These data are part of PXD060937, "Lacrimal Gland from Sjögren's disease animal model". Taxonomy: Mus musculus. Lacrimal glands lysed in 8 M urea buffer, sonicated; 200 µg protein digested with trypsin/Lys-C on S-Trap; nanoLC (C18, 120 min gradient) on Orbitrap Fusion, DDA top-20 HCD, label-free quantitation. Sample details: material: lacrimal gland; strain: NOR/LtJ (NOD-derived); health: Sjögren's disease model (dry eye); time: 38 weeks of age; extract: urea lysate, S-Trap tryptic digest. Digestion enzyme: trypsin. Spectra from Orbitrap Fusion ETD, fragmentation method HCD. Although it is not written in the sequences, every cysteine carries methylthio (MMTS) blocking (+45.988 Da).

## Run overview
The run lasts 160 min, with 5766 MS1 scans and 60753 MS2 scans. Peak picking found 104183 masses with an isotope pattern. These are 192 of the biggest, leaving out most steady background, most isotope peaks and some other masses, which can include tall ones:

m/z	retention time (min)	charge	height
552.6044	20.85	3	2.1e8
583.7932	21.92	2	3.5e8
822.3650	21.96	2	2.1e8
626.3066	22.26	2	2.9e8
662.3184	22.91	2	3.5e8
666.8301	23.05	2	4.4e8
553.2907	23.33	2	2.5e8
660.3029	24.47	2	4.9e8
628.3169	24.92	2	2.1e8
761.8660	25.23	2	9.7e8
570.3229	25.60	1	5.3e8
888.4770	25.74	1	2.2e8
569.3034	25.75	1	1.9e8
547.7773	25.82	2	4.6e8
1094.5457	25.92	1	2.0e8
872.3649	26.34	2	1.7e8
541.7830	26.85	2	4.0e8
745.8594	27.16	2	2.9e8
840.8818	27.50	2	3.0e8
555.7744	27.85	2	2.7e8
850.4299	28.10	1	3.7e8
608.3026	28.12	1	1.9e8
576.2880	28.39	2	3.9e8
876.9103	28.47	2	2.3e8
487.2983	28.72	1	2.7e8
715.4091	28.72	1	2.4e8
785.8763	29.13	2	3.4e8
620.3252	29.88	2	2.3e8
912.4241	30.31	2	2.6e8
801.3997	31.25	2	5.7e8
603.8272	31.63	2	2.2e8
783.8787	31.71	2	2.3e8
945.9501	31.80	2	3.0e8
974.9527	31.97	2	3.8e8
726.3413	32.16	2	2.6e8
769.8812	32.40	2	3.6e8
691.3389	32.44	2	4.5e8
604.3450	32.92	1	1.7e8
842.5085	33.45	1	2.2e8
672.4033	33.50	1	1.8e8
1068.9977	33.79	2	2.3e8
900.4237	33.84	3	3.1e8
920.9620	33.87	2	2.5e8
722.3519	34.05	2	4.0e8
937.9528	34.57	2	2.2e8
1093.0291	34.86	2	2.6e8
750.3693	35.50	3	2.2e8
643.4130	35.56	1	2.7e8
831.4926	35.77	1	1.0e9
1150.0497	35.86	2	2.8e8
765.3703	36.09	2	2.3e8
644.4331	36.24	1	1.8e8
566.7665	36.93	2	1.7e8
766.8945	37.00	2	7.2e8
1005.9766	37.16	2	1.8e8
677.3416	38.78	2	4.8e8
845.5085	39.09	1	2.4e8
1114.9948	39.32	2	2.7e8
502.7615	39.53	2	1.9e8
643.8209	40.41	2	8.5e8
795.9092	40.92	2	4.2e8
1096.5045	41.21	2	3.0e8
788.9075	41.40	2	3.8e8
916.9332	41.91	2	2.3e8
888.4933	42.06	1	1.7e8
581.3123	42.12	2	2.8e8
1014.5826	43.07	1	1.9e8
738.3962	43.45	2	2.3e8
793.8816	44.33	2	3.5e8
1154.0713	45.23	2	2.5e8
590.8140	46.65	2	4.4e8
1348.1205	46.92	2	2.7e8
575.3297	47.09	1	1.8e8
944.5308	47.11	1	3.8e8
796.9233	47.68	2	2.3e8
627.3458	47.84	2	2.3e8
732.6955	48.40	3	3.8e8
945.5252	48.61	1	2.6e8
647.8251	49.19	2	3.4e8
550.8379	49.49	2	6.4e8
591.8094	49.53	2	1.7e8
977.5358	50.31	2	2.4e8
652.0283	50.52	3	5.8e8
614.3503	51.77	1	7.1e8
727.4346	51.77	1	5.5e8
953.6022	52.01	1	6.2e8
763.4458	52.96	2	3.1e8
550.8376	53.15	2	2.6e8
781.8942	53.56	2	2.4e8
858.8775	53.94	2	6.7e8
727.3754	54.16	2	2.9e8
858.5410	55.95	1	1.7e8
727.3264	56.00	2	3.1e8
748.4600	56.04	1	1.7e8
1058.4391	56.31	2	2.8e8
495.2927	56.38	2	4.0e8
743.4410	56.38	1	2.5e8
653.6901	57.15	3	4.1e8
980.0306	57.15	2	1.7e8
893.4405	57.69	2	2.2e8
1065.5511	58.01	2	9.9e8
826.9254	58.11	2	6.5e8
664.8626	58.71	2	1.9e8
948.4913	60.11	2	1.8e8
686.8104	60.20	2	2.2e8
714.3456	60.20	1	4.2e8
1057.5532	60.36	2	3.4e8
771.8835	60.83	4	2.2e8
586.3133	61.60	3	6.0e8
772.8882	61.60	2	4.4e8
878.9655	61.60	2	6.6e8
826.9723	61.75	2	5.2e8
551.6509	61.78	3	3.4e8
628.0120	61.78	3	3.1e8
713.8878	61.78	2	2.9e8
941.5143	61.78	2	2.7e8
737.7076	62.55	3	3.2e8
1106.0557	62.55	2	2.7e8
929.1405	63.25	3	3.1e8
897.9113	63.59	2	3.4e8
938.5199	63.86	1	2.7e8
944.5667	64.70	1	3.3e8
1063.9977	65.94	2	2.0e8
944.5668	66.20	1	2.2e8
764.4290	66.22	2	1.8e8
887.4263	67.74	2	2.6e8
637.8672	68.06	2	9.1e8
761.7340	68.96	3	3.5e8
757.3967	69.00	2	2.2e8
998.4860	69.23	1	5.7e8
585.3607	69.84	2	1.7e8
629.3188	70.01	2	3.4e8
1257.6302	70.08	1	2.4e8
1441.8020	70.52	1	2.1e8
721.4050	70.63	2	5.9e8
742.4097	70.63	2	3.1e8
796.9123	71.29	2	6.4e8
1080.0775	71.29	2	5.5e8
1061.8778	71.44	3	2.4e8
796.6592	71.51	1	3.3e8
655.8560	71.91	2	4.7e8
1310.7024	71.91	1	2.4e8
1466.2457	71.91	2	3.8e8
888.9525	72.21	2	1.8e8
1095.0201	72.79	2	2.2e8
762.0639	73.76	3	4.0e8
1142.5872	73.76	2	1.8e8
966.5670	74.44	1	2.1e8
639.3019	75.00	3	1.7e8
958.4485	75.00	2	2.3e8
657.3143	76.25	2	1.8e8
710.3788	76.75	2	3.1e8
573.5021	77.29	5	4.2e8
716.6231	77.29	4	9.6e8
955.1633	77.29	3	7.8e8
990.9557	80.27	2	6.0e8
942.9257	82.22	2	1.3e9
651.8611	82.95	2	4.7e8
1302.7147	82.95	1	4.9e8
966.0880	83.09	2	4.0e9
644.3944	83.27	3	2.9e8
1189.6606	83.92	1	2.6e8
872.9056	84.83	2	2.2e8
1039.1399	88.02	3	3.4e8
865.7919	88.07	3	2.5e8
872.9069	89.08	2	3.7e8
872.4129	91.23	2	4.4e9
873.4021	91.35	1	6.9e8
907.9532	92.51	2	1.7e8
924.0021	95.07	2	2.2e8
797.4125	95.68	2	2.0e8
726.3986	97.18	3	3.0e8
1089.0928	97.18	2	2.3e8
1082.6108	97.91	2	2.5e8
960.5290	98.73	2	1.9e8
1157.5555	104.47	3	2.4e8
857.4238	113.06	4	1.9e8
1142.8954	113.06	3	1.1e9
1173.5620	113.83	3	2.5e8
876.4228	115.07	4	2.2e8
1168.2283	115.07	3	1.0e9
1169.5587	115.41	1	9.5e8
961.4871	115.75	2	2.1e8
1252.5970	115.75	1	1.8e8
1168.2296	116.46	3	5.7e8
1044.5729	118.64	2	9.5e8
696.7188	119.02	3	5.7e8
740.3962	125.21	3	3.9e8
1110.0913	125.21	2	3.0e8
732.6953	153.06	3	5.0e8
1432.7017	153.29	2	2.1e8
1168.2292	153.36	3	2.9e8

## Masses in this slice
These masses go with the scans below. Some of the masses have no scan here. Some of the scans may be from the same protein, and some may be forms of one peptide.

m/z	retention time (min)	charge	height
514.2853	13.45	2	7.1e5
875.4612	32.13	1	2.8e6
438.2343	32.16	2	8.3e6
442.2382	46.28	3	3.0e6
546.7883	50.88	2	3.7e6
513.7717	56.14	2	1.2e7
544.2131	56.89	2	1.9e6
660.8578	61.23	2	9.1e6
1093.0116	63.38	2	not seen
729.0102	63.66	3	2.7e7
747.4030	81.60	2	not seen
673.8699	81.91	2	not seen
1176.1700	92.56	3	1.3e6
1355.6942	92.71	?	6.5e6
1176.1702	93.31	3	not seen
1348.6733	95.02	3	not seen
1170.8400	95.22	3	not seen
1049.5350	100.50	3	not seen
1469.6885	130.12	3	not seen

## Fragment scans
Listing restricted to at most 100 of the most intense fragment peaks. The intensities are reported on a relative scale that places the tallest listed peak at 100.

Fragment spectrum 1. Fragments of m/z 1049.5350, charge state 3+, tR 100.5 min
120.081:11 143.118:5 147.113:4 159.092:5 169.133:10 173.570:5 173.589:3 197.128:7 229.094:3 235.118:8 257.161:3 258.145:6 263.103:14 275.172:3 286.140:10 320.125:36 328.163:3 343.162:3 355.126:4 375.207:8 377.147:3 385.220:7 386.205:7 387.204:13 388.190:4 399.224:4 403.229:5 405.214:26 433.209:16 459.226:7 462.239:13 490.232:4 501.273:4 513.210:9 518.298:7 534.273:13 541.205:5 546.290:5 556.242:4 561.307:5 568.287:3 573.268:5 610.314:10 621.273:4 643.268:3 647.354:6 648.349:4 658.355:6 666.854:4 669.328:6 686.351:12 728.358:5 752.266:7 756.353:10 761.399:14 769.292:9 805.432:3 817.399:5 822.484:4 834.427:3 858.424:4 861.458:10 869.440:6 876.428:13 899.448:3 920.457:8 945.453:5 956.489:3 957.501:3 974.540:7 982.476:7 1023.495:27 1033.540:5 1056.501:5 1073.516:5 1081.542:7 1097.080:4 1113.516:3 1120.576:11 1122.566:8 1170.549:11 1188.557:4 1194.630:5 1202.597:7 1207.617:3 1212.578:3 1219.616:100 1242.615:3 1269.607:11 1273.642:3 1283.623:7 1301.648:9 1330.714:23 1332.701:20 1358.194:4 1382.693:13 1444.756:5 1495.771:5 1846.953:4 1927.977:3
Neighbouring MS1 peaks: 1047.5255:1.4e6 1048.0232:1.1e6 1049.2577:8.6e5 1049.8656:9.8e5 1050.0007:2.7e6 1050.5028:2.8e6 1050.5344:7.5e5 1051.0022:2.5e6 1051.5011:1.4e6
Sequence: FDGILGMGYPHISVNNVLPVFDNLMQQK
Match probability: 99%
From: Cathepsin D (Ctsd, P18242)
Labelled peaks: 120.081 [imm. F] | 147.113 [y1] | 169.133 [internal-PV-28] | 197.128 [internal-PV] | 229.094 [internal-NN] | 235.118 [internal-PH] | 257.161 [y2-18] | 258.145 [y2-17] | 263.103 [b2] | 275.172 [y2] | 286.140 [internal-DGI] | 320.125 [b3] | 328.163 [internal-VNN] | 343.162 [internal-DNL] | 377.147 [internal-FDN] | 385.220 [y3-18] | 386.205 [y3-17] | 399.224 [internal-DGIL] | 403.229 [y3] | 405.214 [a4] | 433.209 [b4] | 459.226 [internal-PVFD] | 490.232 [internal-FDNL] | 518.298 [a5] | 534.273 [y4] | 546.290 [b5] | 573.268 [internal-PVFDN] | 610.314 [y10^2] | 647.354 [y5] | 648.349 [internal-PHISVN] | 666.854 [y11^2] | 686.351 [internal-PVFDNL] | 761.399 [y6] | 858.424 [b16^2] | 876.428 [y7] | 1023.495 [y8] | 1097.080 [y19^2] | 1122.566 [y9] | 1170.549 [b11-18] | 1188.557 [b11] | 1202.597 [y10-17] | 1219.616 [y10] | 1273.642 [a12] | 1283.623 [b12-18] | 1301.648 [b12] | 1332.701 [y11] | 1927.977 [b18]

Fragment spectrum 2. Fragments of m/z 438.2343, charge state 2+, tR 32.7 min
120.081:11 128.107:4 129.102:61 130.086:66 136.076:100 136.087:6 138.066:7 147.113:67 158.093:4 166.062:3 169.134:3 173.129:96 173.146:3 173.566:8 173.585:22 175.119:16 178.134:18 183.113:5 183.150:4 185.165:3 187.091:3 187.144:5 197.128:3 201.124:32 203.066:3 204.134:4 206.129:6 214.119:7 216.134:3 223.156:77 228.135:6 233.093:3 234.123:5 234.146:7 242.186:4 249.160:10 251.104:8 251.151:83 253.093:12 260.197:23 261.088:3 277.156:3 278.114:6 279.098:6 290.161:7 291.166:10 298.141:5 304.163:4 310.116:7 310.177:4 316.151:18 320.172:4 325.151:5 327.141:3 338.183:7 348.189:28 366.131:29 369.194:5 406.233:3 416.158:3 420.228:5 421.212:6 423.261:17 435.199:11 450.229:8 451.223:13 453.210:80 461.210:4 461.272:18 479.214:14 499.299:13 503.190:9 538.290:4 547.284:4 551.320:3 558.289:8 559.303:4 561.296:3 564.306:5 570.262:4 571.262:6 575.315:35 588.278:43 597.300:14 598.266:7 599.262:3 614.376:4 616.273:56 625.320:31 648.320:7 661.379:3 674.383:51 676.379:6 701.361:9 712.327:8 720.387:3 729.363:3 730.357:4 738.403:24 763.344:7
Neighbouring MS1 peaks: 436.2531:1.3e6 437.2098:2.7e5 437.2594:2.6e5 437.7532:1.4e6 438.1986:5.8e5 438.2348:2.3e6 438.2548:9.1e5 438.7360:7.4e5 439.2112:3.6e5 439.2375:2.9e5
Sequence: HLSDYLK
Match probability: 99%
From: Lactoperoxidase (Lpo, Q5SW46)
Labelled peaks: 129.102 [y1-18] | 130.086 [y1-17] | 136.076 [imm. Y] | 147.113 [y1] | 173.129 [internal-LS-28] | 183.113 [internal-LS-18] | 201.124 [internal-LS] | 203.066 [internal-SD] | 223.156 [a2] | 242.186 [y2-18] | 249.160 [internal-YL-28] | 251.104 [internal-DY-28] | 251.151 [b2] | 260.197 [y2] | 277.156 [internal-YL] | 279.098 [internal-DY] | 298.141 [internal-LSD-18] | 316.151 [internal-LSD] | 320.172 [b3-18] | 338.183 [b3] | 366.131 [internal-SDY] | 406.233 [y3-17] | 423.261 [y3] | 435.199 [b4-18] | 453.210 [b4] | 479.214 [internal-LSDY] | 538.290 [y4] | 588.278 [a5] | 598.266 [b5-18] | 616.273 [b5] | 625.320 [y5] | 701.361 [a6] | 720.387 [y6-18] | 729.363 [b6] | 738.403 [y6]

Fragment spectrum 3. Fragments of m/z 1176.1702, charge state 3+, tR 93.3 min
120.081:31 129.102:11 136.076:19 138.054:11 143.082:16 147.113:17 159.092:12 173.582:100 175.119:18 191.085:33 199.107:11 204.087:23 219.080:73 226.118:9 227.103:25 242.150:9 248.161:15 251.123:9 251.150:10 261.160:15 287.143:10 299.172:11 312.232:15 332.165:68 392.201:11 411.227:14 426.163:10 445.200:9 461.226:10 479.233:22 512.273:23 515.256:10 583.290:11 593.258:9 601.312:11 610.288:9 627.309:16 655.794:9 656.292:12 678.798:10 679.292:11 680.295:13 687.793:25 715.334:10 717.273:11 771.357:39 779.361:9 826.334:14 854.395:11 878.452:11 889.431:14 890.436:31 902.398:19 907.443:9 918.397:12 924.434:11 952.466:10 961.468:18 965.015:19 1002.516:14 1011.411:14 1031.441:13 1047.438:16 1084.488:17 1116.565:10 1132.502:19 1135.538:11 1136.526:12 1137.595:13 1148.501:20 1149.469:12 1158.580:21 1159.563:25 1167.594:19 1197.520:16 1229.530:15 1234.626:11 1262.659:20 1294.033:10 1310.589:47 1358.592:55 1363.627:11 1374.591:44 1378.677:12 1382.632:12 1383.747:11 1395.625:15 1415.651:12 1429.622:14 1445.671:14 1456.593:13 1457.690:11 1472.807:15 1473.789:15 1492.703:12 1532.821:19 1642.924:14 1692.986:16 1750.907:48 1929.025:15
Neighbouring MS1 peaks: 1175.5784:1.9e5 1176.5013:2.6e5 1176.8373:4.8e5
Sequence: SMLFMQWGQIVDHDM[+15.9949]DFAPETEMGSDTYTK
Match probability: 75%
Not ruled out: SMLFM[+15.9949]QWGQIVDHDMDFAPETEMGSDTYTK (15%); SMLFMQWGQIVDHDMDFAPETEM[+15.9949]GSDTYTK (5%)
Same sequence; the site is what is uncertain.
From: Lactoperoxidase (Lpo, Q5SW46)
Labelled peaks (best match): 120.081 [imm. F] | 129.102 [y1-18] | 136.076 [imm. Y] | 147.113 [y1] | 159.092 [imm. W] | 191.085 [a2] | 219.080 [b2] | 248.161 [y2] | 299.172 [internal-GQI] | 332.165 [b3] | 392.201 [internal-MLF] | 411.227 [y3] | 461.226 [b4-18] | 479.233 [b4] | 512.273 [y4] | 593.258 [internal-FMQW] | 627.309 [y5] | 771.357 [y7] | 902.398 [y8] | 918.397 [b15^2] | 1031.441 [y9] | 1132.502 [y10] | 1358.592 [y12] | 1429.622 [y13]

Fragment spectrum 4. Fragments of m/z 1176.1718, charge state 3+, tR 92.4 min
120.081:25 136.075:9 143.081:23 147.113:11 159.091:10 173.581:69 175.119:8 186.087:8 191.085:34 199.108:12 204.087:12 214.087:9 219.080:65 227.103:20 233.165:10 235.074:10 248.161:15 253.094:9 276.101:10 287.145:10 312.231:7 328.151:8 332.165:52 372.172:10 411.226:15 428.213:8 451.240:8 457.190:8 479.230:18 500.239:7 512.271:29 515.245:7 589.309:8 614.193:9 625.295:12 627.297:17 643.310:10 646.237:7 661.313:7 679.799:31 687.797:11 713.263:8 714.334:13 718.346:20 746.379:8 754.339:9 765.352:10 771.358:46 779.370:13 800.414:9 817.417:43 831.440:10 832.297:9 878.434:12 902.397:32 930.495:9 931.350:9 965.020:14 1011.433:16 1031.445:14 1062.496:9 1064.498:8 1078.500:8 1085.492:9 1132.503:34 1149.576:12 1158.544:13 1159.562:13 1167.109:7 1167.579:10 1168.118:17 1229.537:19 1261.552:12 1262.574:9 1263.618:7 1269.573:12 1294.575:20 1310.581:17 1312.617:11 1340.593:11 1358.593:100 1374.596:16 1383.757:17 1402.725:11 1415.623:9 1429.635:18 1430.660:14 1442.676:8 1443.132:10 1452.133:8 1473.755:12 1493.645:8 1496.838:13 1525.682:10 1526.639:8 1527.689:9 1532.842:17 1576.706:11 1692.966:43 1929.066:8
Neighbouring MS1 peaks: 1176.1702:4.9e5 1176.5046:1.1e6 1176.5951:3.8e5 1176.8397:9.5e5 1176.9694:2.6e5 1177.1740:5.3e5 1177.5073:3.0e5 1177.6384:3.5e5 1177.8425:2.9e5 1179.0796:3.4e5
Sequence: SMLFM[+15.9949]QWGQIVDHDMDFAPETEMGSDTYTK
Match probability: 65%
Not ruled out: SMLFMQWGQIVDHDM[+15.9949]DFAPETEMGSDTYTK (35%)
Same sequence; the site is what is uncertain.
From: Lactoperoxidase (Lpo, Q5SW46)
Labelled peaks (best match): 120.081 [imm. F] | 136.075 [imm. Y] | 147.113 [y1] | 159.091 [imm. W] | 191.085 [a2] | 219.080 [b2] | 248.161 [y2] | 276.101 [internal-MGS] | 328.151 [internal-PET] | 332.165 [b3] | 411.226 [y3] | 451.240 [a4] | 479.230 [b4] | 512.271 [y4] | 627.297 [y5] | 679.799 [y12^2] | 714.334 [y6] | 754.339 [b6] | 771.358 [y7] | 902.397 [y8] | 1031.445 [y9] | 1132.503 [y10] | 1261.552 [y11] | 1340.593 [y12-18] | 1358.593 [y12] | 1429.635 [y13] | 1576.706 [y14]

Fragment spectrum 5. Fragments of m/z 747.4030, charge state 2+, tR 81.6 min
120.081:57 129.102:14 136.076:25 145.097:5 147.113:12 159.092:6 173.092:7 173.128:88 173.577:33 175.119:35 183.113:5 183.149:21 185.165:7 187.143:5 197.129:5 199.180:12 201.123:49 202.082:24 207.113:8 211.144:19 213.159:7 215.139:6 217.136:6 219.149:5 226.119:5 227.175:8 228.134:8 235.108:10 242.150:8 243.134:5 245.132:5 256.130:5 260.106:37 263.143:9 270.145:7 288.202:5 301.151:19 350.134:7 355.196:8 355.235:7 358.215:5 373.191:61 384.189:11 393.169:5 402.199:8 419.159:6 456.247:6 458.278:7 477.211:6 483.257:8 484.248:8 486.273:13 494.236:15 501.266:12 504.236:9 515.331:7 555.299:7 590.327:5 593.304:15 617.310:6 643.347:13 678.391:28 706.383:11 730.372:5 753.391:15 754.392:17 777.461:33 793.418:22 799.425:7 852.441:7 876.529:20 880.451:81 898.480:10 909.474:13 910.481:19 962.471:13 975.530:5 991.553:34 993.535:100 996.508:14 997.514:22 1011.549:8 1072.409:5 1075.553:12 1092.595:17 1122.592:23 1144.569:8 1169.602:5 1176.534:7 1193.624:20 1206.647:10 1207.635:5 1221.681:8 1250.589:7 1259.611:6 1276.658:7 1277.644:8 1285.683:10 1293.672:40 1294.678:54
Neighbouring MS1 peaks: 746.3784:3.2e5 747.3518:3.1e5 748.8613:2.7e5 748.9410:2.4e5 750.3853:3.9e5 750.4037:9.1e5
Sequence: TVSNVISSIVFGDR
Match probability: 99%
From: Cytochrome P450 2A5 (Cyp2a5, P20852) (or a close relative)
Labelled peaks: 120.081 [imm. F] | 173.128 [a2] | 175.119 [y1] | 183.113 [b2-18] | 201.123 [b2] | 270.145 [b3-18] | 301.151 [internal-VSN] | 384.189 [b4-18] | 402.199 [b4] | 477.211 [y4-17] | 483.257 [b5-18] | 494.236 [y4] | 501.266 [b5] | 593.304 [y5] | 706.383 [y6] | 793.418 [y7] | 880.451 [y8] | 975.530 [y9-18] | 993.535 [y9] | 1092.595 [y10] | 1206.647 [y11] | 1276.658 [y12-17] | 1293.672 [y12] | 1294.678 [y12+i]

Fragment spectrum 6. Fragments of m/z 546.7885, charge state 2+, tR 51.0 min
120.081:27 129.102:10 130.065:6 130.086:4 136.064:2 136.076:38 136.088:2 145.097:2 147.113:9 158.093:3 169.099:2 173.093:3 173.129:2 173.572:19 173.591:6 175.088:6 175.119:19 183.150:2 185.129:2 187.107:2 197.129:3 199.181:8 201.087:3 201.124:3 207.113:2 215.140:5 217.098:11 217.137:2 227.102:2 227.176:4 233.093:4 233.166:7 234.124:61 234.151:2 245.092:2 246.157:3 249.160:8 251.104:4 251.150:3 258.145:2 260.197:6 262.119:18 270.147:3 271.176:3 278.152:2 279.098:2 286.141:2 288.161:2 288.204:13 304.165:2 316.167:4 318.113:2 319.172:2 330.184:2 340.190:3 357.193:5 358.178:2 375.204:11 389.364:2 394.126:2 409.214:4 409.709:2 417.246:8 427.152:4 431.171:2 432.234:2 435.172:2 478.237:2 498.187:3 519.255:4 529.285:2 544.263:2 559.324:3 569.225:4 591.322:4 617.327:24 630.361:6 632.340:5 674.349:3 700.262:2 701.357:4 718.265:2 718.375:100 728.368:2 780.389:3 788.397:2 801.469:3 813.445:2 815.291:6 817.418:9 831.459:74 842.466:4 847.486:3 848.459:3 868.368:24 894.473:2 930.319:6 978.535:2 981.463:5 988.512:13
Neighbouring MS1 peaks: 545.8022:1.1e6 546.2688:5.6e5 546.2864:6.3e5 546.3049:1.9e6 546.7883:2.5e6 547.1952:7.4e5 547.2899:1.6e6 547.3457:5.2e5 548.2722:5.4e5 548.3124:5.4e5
Sequence: NFITAEELR
Match probability: 99%
From: Alpha-actinin-4 (Actn4, P57780)
Labelled peaks: 120.081 [imm. F] | 145.097 [internal-TA-28] | 158.093 [y1-17] | 173.093 [internal-TA] | 175.119 [y1] | 197.129 [internal-IT-18] | 201.087 [internal-AE] | 215.140 [internal-IT] | 234.124 [a2] | 245.092 [b2-17] | 262.119 [b2] | 271.176 [y2-17] | 288.204 [y2] | 357.193 [b3-18] | 358.178 [b3-17] | 375.204 [b3] | 417.246 [y3] | 617.327 [y5] | 718.375 [y6] | 813.445 [y7-18] | 831.459 [y7] | 978.535 [y8]
Another precursor seems to contribute: YDDMAACMK (2+), giving 147.113 [y1] | 278.152 [y2] | 279.098 [b2] | 394.126 [b3] | 427.152 [y3] | 498.187 [y4] | 569.225 [y5] | 815.291 [y7] | 930.319 [y8]

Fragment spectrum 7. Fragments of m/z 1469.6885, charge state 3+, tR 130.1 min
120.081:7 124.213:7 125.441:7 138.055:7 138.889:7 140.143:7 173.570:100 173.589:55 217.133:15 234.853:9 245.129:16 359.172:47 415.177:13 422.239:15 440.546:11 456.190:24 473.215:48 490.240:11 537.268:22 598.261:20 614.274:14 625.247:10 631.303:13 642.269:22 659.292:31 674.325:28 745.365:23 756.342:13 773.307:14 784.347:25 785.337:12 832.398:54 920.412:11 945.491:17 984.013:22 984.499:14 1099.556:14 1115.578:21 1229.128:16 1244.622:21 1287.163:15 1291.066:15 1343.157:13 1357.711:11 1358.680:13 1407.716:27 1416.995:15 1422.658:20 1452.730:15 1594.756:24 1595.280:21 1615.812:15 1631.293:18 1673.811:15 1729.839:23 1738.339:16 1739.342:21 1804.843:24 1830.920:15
Sequence: AAPFNNWMESAMEDLQDMFIVHTIEEIEGLISAHDQFK
Match probability: 90%
From: Alpha-actinin-4 (Actn4, P57780)
Labelled peaks: 120.081 [imm. F] | 359.172 [internal-PFN] | 415.177 [internal-NNW] | 422.239 [y3] | 473.215 [internal-PFNN] | 537.268 [y4] | 598.261 [b6-17] | 659.292 [internal-PFNNW] | 674.325 [y5] | 745.365 [y6] | 784.347 [b7-17] | 832.398 [y7] | 945.491 [y8] | 984.013 [y17^2] | 1115.578 [y10] | 1229.128 [y21^2] | 1244.622 [y11] | 1357.711 [y12] | 1594.756 [y27^2] | 1615.812 [y14] | 1673.811 [y29^2] | 1729.839 [y30-17^2] | 1738.339 [y30^2]

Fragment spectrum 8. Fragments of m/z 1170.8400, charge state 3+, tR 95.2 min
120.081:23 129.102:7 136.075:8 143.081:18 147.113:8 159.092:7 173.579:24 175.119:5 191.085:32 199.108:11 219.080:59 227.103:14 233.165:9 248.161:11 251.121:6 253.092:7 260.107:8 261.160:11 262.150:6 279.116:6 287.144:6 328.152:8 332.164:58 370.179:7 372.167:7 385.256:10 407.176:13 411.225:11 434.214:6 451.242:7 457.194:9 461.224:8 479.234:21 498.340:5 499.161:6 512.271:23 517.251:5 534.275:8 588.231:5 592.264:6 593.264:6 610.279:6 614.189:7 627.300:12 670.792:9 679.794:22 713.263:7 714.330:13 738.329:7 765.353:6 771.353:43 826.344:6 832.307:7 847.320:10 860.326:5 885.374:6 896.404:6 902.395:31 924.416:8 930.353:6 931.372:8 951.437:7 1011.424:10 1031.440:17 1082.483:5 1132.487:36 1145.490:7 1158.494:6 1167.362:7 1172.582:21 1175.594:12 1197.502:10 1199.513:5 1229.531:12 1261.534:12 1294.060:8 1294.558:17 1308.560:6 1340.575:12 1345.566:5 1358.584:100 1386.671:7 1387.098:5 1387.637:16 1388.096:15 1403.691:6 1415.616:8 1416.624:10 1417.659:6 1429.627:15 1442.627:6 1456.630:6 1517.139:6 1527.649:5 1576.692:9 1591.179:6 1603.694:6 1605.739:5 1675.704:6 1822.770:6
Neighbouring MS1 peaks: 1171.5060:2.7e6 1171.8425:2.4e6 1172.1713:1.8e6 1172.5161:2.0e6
Sequence: SMLFMQWGQIVDHDMDFAPETEMGSDTYTK
Match probability: 99%
From: Lactoperoxidase (Lpo, Q5SW46)
Labelled peaks: 120.081 [imm. F] | 129.102 [y1-18] | 136.075 [imm. Y] | 147.113 [y1] | 159.092 [imm. W] | 191.085 [a2] | 199.108 [internal-PE-28] | 219.080 [b2] | 227.103 [internal-PE] | 233.165 [internal-LF-28] | 248.161 [y2] | 251.121 [internal-FM-28] | 253.092 [internal-DH] | 260.107 [internal-MQ] | 261.160 [internal-LF] | 279.116 [internal-FM] | 328.152 [internal-PET] | 332.164 [b3] | 372.167 [internal-QWG] | 407.176 [internal-FMQ] | 411.225 [y3] | 451.242 [a4] | 457.194 [internal-PETE] | 461.224 [b4-18] | 479.234 [b4] | 499.161 [internal-DHDM] | 512.271 [y4] | 588.231 [internal-PETEM] | 592.264 [b5-18] | 610.279 [b5] | 627.300 [y5] | 670.792 [y12-18^2] | 679.794 [y12^2] | 714.330 [y6] | 738.329 [b6] | 771.353 [y7] | 885.374 [y8-17] | 902.395 [y8] | 924.416 [b7] | 1031.440 [y9] | 1132.487 [y10] | 1261.534 [y11] | 1294.060 [y23^2] | 1294.558 [y23^2+i] | 1340.575 [y12-18] | 1358.584 [y12] | 1387.098 [y24^2] | 1429.627 [y13] | 1442.627 [b25^2] | 1576.692 [y14] | 1822.770 [y16]

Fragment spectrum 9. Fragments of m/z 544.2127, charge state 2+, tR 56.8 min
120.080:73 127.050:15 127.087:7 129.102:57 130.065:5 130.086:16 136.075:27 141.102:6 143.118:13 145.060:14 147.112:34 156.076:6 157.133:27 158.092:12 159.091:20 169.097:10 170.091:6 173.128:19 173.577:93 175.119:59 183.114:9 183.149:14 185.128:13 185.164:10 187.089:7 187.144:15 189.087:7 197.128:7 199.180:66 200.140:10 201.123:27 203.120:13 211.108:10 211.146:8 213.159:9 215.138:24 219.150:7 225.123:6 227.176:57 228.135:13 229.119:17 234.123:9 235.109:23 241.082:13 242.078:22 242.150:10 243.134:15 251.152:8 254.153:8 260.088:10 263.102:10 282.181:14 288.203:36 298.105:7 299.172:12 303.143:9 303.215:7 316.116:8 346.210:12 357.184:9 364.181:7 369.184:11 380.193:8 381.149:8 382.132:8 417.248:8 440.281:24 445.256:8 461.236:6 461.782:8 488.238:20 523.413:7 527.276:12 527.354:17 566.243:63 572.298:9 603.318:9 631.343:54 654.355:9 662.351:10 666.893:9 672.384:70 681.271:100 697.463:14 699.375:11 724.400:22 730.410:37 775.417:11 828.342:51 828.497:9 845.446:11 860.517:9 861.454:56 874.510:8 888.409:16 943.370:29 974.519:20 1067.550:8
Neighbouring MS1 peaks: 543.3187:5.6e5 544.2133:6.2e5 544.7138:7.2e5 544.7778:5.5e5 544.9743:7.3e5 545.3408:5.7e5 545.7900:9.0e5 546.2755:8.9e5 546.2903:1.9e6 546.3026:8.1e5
Sequence: GSDFDCELR
Match probability: 99%
From: Heterogeneous nuclear ribonucleoprotein K (Hnrnpk, P61979)
Labelled peaks: 120.080 [imm. F] | 127.050 [b2-18] | 145.060 [b2] | 158.092 [y1-17] | 175.119 [y1] | 242.078 [b3-18] | 260.088 [b3] | 288.203 [y2] | 417.248 [y3] | 566.243 [y4] | 681.271 [y5] | 828.342 [y6] | 943.370 [y7]

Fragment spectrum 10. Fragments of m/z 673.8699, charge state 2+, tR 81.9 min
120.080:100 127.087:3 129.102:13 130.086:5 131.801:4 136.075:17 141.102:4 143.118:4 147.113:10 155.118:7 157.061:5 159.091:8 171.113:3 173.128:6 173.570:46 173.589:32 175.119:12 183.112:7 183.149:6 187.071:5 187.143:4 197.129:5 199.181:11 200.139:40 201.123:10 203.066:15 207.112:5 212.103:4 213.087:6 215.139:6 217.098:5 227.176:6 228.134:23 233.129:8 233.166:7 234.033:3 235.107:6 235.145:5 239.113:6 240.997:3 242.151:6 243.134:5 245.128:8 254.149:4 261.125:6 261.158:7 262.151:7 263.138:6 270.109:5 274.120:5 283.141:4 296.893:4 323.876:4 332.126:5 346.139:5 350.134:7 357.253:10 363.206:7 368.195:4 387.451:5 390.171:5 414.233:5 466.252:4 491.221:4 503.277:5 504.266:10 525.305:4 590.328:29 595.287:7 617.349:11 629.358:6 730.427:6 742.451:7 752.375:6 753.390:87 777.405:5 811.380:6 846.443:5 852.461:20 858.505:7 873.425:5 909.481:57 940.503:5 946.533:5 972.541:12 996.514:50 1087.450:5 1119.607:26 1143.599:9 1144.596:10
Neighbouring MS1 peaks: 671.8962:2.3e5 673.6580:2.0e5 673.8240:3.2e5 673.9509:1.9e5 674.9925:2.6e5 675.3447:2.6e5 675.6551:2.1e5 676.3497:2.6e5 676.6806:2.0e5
Sequence: NIFNQIIEEVK
Match probability: 95%
From: GTPase, IMAP family member 7 (Gimap7, Q8R379)
Labelled peaks: 120.080 [imm. F] | 129.102 [y1-18] | 130.086 [y1-17] | 147.113 [y1] | 200.139 [a2] | 228.134 [b2] | 504.266 [y4] | 617.349 [y5] | 730.427 [y6] | 858.505 [y7] | 972.541 [y8] | 1119.607 [y9]

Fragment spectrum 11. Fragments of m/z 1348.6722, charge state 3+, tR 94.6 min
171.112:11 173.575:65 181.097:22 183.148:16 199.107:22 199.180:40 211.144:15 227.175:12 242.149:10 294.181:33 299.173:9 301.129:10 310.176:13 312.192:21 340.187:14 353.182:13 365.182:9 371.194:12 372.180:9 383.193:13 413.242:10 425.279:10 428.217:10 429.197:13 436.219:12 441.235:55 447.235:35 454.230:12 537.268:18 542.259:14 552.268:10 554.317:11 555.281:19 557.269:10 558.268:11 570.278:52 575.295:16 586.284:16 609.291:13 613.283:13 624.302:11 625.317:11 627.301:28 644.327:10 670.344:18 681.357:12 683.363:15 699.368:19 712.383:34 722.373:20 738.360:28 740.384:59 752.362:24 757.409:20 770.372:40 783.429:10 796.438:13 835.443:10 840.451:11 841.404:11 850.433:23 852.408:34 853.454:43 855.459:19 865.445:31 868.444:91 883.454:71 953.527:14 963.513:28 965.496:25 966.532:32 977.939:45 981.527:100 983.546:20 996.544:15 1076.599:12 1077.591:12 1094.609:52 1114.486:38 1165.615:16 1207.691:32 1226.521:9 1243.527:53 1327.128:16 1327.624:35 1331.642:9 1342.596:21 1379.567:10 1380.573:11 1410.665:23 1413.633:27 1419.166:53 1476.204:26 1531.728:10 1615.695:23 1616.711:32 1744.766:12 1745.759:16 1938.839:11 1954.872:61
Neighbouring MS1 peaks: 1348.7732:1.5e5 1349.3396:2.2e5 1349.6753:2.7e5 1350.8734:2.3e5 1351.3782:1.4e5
Sequence: IIPTLEEGLQLPSPTATSQLPLESDAVECLNYQHYK
Match probability: 95%
From: Heterogeneous nuclear ribonucleoprotein K (Hnrnpk, P61979)
Labelled peaks: 199.180 [a2] | 227.175 [b2] | 294.181 [internal-IPT-18] | 299.173 [internal-GLQ] | 310.176 [y2] | 312.192 [internal-IPT] | 340.187 [internal-PLE] | 371.194 [internal-PTAT] | 372.180 [internal-LEE] | 383.193 [internal-PSPT] | 425.279 [b4] | 428.217 [internal-EGLQ] | 429.197 [internal-LEEG] | 441.235 [internal-PTLE] | 447.235 [y3] | 454.230 [internal-PSPTA] | 555.281 [internal-PSPTAT] | 558.268 [y4-17] | 570.278 [internal-PTLEE] | 575.295 [y4] | 586.284 [internal-PTATSQ] | 613.283 [internal-PLESDA] | 627.301 [internal-PTLEEG] | 738.360 [y5] | 796.438 [b7] | 852.408 [y6] | 965.496 [y7] | 977.939 [y16^2] | 1076.599 [b10-18] | 1077.591 [b10-17] | 1094.609 [b10] | 1114.486 [y8] | 1207.691 [b11] | 1243.527 [y9] | 1327.128 [y23^2] | 1327.624 [y23^2+i] | 1342.596 [y10] | 1410.665 [y25-17^2] | 1413.633 [y11] | 1419.166 [y25^2] | 1615.695 [y13] | 1616.711 [y13+i] | 1954.872 [y16]

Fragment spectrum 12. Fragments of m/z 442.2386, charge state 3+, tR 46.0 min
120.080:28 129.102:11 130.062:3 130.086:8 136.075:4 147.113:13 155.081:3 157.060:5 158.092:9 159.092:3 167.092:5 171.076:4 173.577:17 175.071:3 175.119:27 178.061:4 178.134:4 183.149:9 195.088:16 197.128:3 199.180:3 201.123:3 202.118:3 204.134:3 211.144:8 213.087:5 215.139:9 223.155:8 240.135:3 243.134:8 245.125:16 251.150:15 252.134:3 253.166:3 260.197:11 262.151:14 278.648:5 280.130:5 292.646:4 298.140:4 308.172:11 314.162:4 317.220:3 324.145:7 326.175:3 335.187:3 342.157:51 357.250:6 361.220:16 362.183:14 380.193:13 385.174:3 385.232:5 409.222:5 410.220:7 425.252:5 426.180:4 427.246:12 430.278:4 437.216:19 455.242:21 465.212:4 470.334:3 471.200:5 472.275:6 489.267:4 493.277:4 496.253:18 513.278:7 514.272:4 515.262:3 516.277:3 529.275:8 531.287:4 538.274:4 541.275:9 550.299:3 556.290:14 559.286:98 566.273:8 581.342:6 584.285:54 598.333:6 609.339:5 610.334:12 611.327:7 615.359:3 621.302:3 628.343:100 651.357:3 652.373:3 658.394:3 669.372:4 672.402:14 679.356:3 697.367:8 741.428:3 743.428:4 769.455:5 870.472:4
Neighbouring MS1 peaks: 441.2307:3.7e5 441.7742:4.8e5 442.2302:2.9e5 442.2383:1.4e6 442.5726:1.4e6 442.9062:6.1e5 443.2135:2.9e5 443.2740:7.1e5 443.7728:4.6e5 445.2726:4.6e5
Sequence: FGHLEIPST[-18.0106]VSR
Match probability: 50%
Not ruled out: FGHLEIPS[-18.0106]TVSR (35%)
Same sequence; the site is what is uncertain.
From: a variant or close relative of Lactoperoxidase (Lpo, Q5SW46)
Labelled peaks (best match): 120.080 [imm. F] | 158.092 [y1-17] | 167.092 [internal-GH-28] | 171.076 [internal-ST[-18.0106]] | 175.119 [y1] | 183.149 [internal-IP-28] | 195.088 [internal-GH] | 211.144 [internal-IP] | 215.139 [internal-LE-28] | 223.155 [internal-HL-28] | 243.134 [internal-LE] | 245.125 [y2-17] | 251.150 [internal-HL] | 262.151 [y2] | 292.646 [b5^2] | 308.172 [internal-GHL] | 314.162 [a3] | 324.145 [b3-18] | 342.157 [b3] | 361.220 [y3] | 362.183 [internal-HLE-18] | 380.193 [internal-HLE] | 427.246 [a4] | 437.216 [internal-GHLE] | 455.242 [b4] | 493.277 [internal-HLEI] | 513.278 [y5-18] | 531.287 [y5] | 556.290 [a5] | 566.273 [b5-18] | 584.285 [b5] | 610.334 [y6-18] | 628.343 [y6] | 669.372 [a6] | 679.356 [b6-18] | 697.367 [b6] | 741.428 [y7] | 870.472 [y8]

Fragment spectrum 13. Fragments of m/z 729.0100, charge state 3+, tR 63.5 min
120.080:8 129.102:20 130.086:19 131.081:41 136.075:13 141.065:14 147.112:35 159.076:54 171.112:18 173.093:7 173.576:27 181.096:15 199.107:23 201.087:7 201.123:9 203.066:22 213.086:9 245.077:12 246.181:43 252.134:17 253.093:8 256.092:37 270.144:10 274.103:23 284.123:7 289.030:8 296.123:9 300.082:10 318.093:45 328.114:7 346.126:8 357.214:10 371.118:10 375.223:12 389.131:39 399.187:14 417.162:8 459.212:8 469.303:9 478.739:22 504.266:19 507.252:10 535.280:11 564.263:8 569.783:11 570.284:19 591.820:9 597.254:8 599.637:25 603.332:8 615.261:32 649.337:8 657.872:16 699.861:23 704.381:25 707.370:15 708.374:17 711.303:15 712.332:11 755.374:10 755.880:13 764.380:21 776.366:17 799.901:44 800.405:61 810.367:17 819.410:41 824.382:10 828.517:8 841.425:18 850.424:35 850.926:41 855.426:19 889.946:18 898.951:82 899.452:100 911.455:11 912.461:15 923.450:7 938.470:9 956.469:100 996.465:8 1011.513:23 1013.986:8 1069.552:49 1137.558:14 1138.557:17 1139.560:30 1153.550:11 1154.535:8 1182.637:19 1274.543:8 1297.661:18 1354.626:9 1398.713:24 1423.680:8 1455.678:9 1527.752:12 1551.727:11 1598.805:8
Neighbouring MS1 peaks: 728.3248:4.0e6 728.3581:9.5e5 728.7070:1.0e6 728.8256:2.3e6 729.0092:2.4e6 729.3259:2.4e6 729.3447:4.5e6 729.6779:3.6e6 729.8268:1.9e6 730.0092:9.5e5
Sequence: ASDDPTAETDIIHDTVEEVK
Match probability: 99%
From: Lactoperoxidase (Lpo, Q5SW46)
Labelled peaks: 129.102 [y1-18] | 130.086 [y1-17] | 131.081 [a2] | 141.065 [b2-18] | 147.112 [y1] | 159.076 [b2] | 171.112 [internal-PT-28] | 173.093 [internal-TA] | 181.096 [internal-PT-18] | 199.107 [internal-PT] | 201.087 [internal-AE] | 201.123 [internal-TV] | 203.066 [internal-SD] | 213.086 [internal-DP] | 246.181 [y2] | 252.134 [internal-PTA-18] | 253.093 [internal-HD] | 256.092 [b3-18] | 270.144 [internal-PTA] | 274.103 [b3] | 300.082 [internal-SDD-18] | 318.093 [internal-SDD] | 328.114 [internal-DDP] | 346.126 [internal-ETD] | 357.214 [y3-18] | 371.118 [b4-18] | 375.223 [y3] | 389.131 [b4] | 399.187 [internal-PTAE] | 417.162 [internal-AETD] | 459.212 [internal-ETDI] | 478.739 [y8^2] | 504.266 [y4] | 535.280 [y9^2] | 591.820 [y10^2] | 603.332 [y5] | 615.261 [internal-PTAETD] | 649.337 [y11^2] | 699.861 [y12^2] | 704.381 [y6] | 755.374 [y13-18^2] | 755.880 [y13-18^2+i] | 764.380 [y13^2] | 799.901 [y14^2] | 800.405 [y14^2+i] | 819.410 [y7] | 841.425 [y15-18^2] | 850.424 [y15^2] | 850.926 [y15^2+i] | 889.946 [y16-18^2] | 898.951 [y16^2] | 899.452 [y16^2+i] | 938.470 [y8-18] | 956.469 [y8] | 1013.986 [y18^2] | 1069.552 [y9] | 1182.637 [y10] | 1297.661 [y11] | 1398.713 [y12] | 1527.752 [y13] | 1598.805 [y14]

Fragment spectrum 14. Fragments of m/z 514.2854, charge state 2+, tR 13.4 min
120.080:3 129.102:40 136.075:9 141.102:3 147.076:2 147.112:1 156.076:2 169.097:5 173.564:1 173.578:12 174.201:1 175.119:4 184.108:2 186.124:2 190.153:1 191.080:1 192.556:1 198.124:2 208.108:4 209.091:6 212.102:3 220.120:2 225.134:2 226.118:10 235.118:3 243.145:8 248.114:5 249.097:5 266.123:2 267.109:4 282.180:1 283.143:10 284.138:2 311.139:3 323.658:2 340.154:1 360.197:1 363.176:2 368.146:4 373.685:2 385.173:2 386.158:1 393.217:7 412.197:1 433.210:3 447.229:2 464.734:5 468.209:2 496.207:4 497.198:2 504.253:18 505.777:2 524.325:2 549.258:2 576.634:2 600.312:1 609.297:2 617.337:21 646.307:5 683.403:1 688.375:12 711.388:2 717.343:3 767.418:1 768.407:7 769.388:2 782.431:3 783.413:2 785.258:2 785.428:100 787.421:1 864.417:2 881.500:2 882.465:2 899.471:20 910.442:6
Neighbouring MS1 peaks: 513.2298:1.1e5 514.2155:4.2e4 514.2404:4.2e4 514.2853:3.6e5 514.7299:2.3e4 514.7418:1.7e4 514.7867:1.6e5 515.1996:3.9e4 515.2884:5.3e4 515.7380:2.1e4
Sequence: KNPALGSANR
Match probability: 99%
From: Lactoperoxidase (Lpo, Q5SW46)
Labelled peaks: 141.102 [internal-PA-28] | 169.097 [internal-PA] | 175.119 [y1] | 184.108 [internal-NP-28] | 212.102 [internal-NP] | 225.134 [b2-18] | 226.118 [b2-17] | 243.145 [b2] | 282.180 [internal-PAL] | 283.143 [internal-NPA] | 360.197 [y3] | 393.217 [y8^2] | 447.229 [y4] | 504.253 [y5] | 505.777 [parent-17^2] | 524.325 [b5] | 600.312 [y6-17] | 617.337 [y6] | 688.375 [y7] | 767.418 [y8-18] | 768.407 [y8-17] | 785.428 [y8] | 899.471 [y9]

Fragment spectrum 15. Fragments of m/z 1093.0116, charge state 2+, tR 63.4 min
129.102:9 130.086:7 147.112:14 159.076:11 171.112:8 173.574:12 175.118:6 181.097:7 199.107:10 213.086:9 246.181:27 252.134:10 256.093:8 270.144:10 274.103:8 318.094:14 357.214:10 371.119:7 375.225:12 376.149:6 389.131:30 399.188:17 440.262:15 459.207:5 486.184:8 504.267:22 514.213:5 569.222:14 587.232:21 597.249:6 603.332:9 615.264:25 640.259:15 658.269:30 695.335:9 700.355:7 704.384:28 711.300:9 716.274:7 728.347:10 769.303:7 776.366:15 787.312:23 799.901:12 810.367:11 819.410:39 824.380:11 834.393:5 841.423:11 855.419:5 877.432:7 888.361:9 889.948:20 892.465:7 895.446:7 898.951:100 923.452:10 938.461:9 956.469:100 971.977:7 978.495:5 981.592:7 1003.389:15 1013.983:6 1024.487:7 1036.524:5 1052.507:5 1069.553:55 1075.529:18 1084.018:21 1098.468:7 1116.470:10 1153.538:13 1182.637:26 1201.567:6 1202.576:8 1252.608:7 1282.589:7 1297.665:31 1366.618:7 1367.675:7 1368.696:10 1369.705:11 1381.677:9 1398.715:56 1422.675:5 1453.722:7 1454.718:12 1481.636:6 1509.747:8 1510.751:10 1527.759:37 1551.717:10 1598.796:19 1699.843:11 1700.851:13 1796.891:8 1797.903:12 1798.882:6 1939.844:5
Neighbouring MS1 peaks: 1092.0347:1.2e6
The same neutral mass as scan 13, at another charge and at about the same time. The peaks in common include that scan's y10, y11, y12, y13, y14, y14^2, y16^2 and y18^2.
Sequence: ASDDPTAETDIIHDTVEEVK
Match probability: 99%
From: Lactoperoxidase (Lpo, Q5SW46)
Labelled peaks: 129.102 [y1-18] | 130.086 [y1-17] | 147.112 [y1] | 159.076 [b2] | 171.112 [internal-PT-28] | 181.097 [internal-PT-18] | 199.107 [internal-PT] | 213.086 [internal-DP] | 246.181 [y2] | 252.134 [internal-PTA-18] | 256.093 [b3-18] | 270.144 [internal-PTA] | 274.103 [b3] | 318.094 [internal-SDD] | 357.214 [y3-18] | 371.119 [b4-18] | 375.225 [y3] | 389.131 [b4] | 399.188 [internal-PTAE] | 459.207 [internal-ETDI] | 486.184 [b5] | 504.267 [y4] | 569.222 [b6-18] | 587.232 [b6] | 603.332 [y5] | 615.264 [internal-PTAETD] | 640.259 [b7-18] | 658.269 [b7] | 704.384 [y6] | 769.303 [b8-18] | 787.312 [b8] | 799.901 [y14^2] | 819.410 [y7] | 841.423 [y15-18^2] | 888.361 [b9] | 889.948 [y16-18^2] | 898.951 [y16^2] | 938.461 [y8-18] | 956.469 [y8] | 1003.389 [b10] | 1013.983 [y18^2] | 1069.553 [y9] | 1098.468 [b11-18] | 1116.470 [b11] | 1182.637 [y10] | 1297.665 [y11] | 1366.618 [b13] | 1381.677 [y12-17] | 1398.715 [y12] | 1481.636 [b14] | 1509.747 [y13-18] | 1510.751 [y13-18+i] | 1527.759 [y13] | 1598.796 [y14] | 1699.843 [y15] | 1700.851 [y15+i] | 1796.891 [y16] | 1797.903 [y16+i] | 1939.844 [b18]

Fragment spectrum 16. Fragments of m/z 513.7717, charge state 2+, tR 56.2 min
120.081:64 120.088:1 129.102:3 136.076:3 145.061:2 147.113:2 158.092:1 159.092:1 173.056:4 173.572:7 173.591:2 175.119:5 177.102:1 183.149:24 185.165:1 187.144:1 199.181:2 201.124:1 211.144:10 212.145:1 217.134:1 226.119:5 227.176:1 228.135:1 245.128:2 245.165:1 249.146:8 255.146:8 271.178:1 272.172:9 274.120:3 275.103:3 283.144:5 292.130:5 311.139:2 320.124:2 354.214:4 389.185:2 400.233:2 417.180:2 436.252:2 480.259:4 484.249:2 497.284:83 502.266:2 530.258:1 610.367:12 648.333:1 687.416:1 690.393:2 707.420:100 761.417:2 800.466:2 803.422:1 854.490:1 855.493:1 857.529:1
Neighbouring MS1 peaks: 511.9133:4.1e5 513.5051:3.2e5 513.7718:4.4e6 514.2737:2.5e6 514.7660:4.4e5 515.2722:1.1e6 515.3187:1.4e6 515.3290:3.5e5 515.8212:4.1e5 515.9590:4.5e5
Sequence: N[+0.9840]GFPLPQPR
Match probability: 98%
From: Lactoperoxidase (Lpo, Q5SW46)
Labelled peaks: 120.081 [imm. F] | 145.061 [a2] | 158.092 [y1-17] | 173.056 [b2] | 175.119 [y1] | 183.149 [internal-PL-28] | 211.144 [internal-PL] | 217.134 [internal-FP-28] | 226.119 [internal-PQ] | 245.128 [internal-FP] | 249.146 [y4^2] | 255.146 [y2-17] | 272.172 [y2] | 292.130 [a3] | 320.124 [b3] | 354.214 [y6^2] | 389.185 [a4] | 400.233 [y3] | 417.180 [b4] | 480.259 [y4-17] | 497.284 [y4] | 502.266 [a5] | 530.258 [b5] | 610.367 [y5] | 690.393 [y6-17] | 707.420 [y6] | 854.490 [y7] | 855.493 [y7+i]

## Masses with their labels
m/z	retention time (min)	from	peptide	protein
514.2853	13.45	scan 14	KNPALGSANR	Lpo
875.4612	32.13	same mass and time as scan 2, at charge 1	HLSDYLK	Lpo
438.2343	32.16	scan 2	HLSDYLK	Lpo
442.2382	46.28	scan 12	FGHLEIPST[-18.0106]VSR (site uncertain)	a variant or close relative of Lpo
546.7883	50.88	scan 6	NFITAEELR	Actn4
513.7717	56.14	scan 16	N[+0.9840]GFPLPQPR	Lpo
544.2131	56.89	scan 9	GSDFDCELR	Hnrnpk
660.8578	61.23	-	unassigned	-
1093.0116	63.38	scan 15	ASDDPTAETDIIHDTVEEVK	Lpo
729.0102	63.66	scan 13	ASDDPTAETDIIHDTVEEVK	Lpo
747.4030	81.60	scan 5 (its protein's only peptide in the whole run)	TVSNVISSIVFGDR	Cyp2a5 (or a close relative) (rests on one peptide)
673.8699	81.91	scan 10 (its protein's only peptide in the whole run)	NIFNQIIEEVK	Gimap7 (rests on one peptide)
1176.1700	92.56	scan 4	SMLFM[+15.9949]QWGQIVDHDMDFAPETEMGSDTYTK (site uncertain)	Lpo
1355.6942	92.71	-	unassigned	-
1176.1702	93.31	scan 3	SMLFMQWGQIVDHDM[+15.9949]DFAPETEMGSDTYTK (site uncertain)	Lpo
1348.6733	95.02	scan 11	IIPTLEEGLQLPSPTATSQLPLESDAVECLNYQHYK	Hnrnpk
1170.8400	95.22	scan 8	SMLFMQWGQIVDHDMDFAPETEMGSDTYTK	Lpo
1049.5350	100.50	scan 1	FDGILGMGYPHISVNNVLPVFDNLMQQK	Ctsd
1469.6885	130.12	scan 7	AAPFNNWMESAMEDLQDMFIVHTIEEIEGLISAHDQFK	Actn4

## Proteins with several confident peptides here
- Scans 2, 3, 4, 8, 12, 13, 14, 15 and 16: 6 peptides of Lactoperoxidase (Lpo, Q5SW46) or of its close relatives.
- Scans 6 and 7: 2 peptides of Alpha-actinin-4 (Actn4, P57780). These scans cover residues 538-575 and 861-869 of its 912 residues.
- Scans 9 and 11: 2 peptides of Heterogeneous nuclear ribonucleoprotein K (Hnrnpk, P61979). These scans cover residues 104-148 of its 463 residues.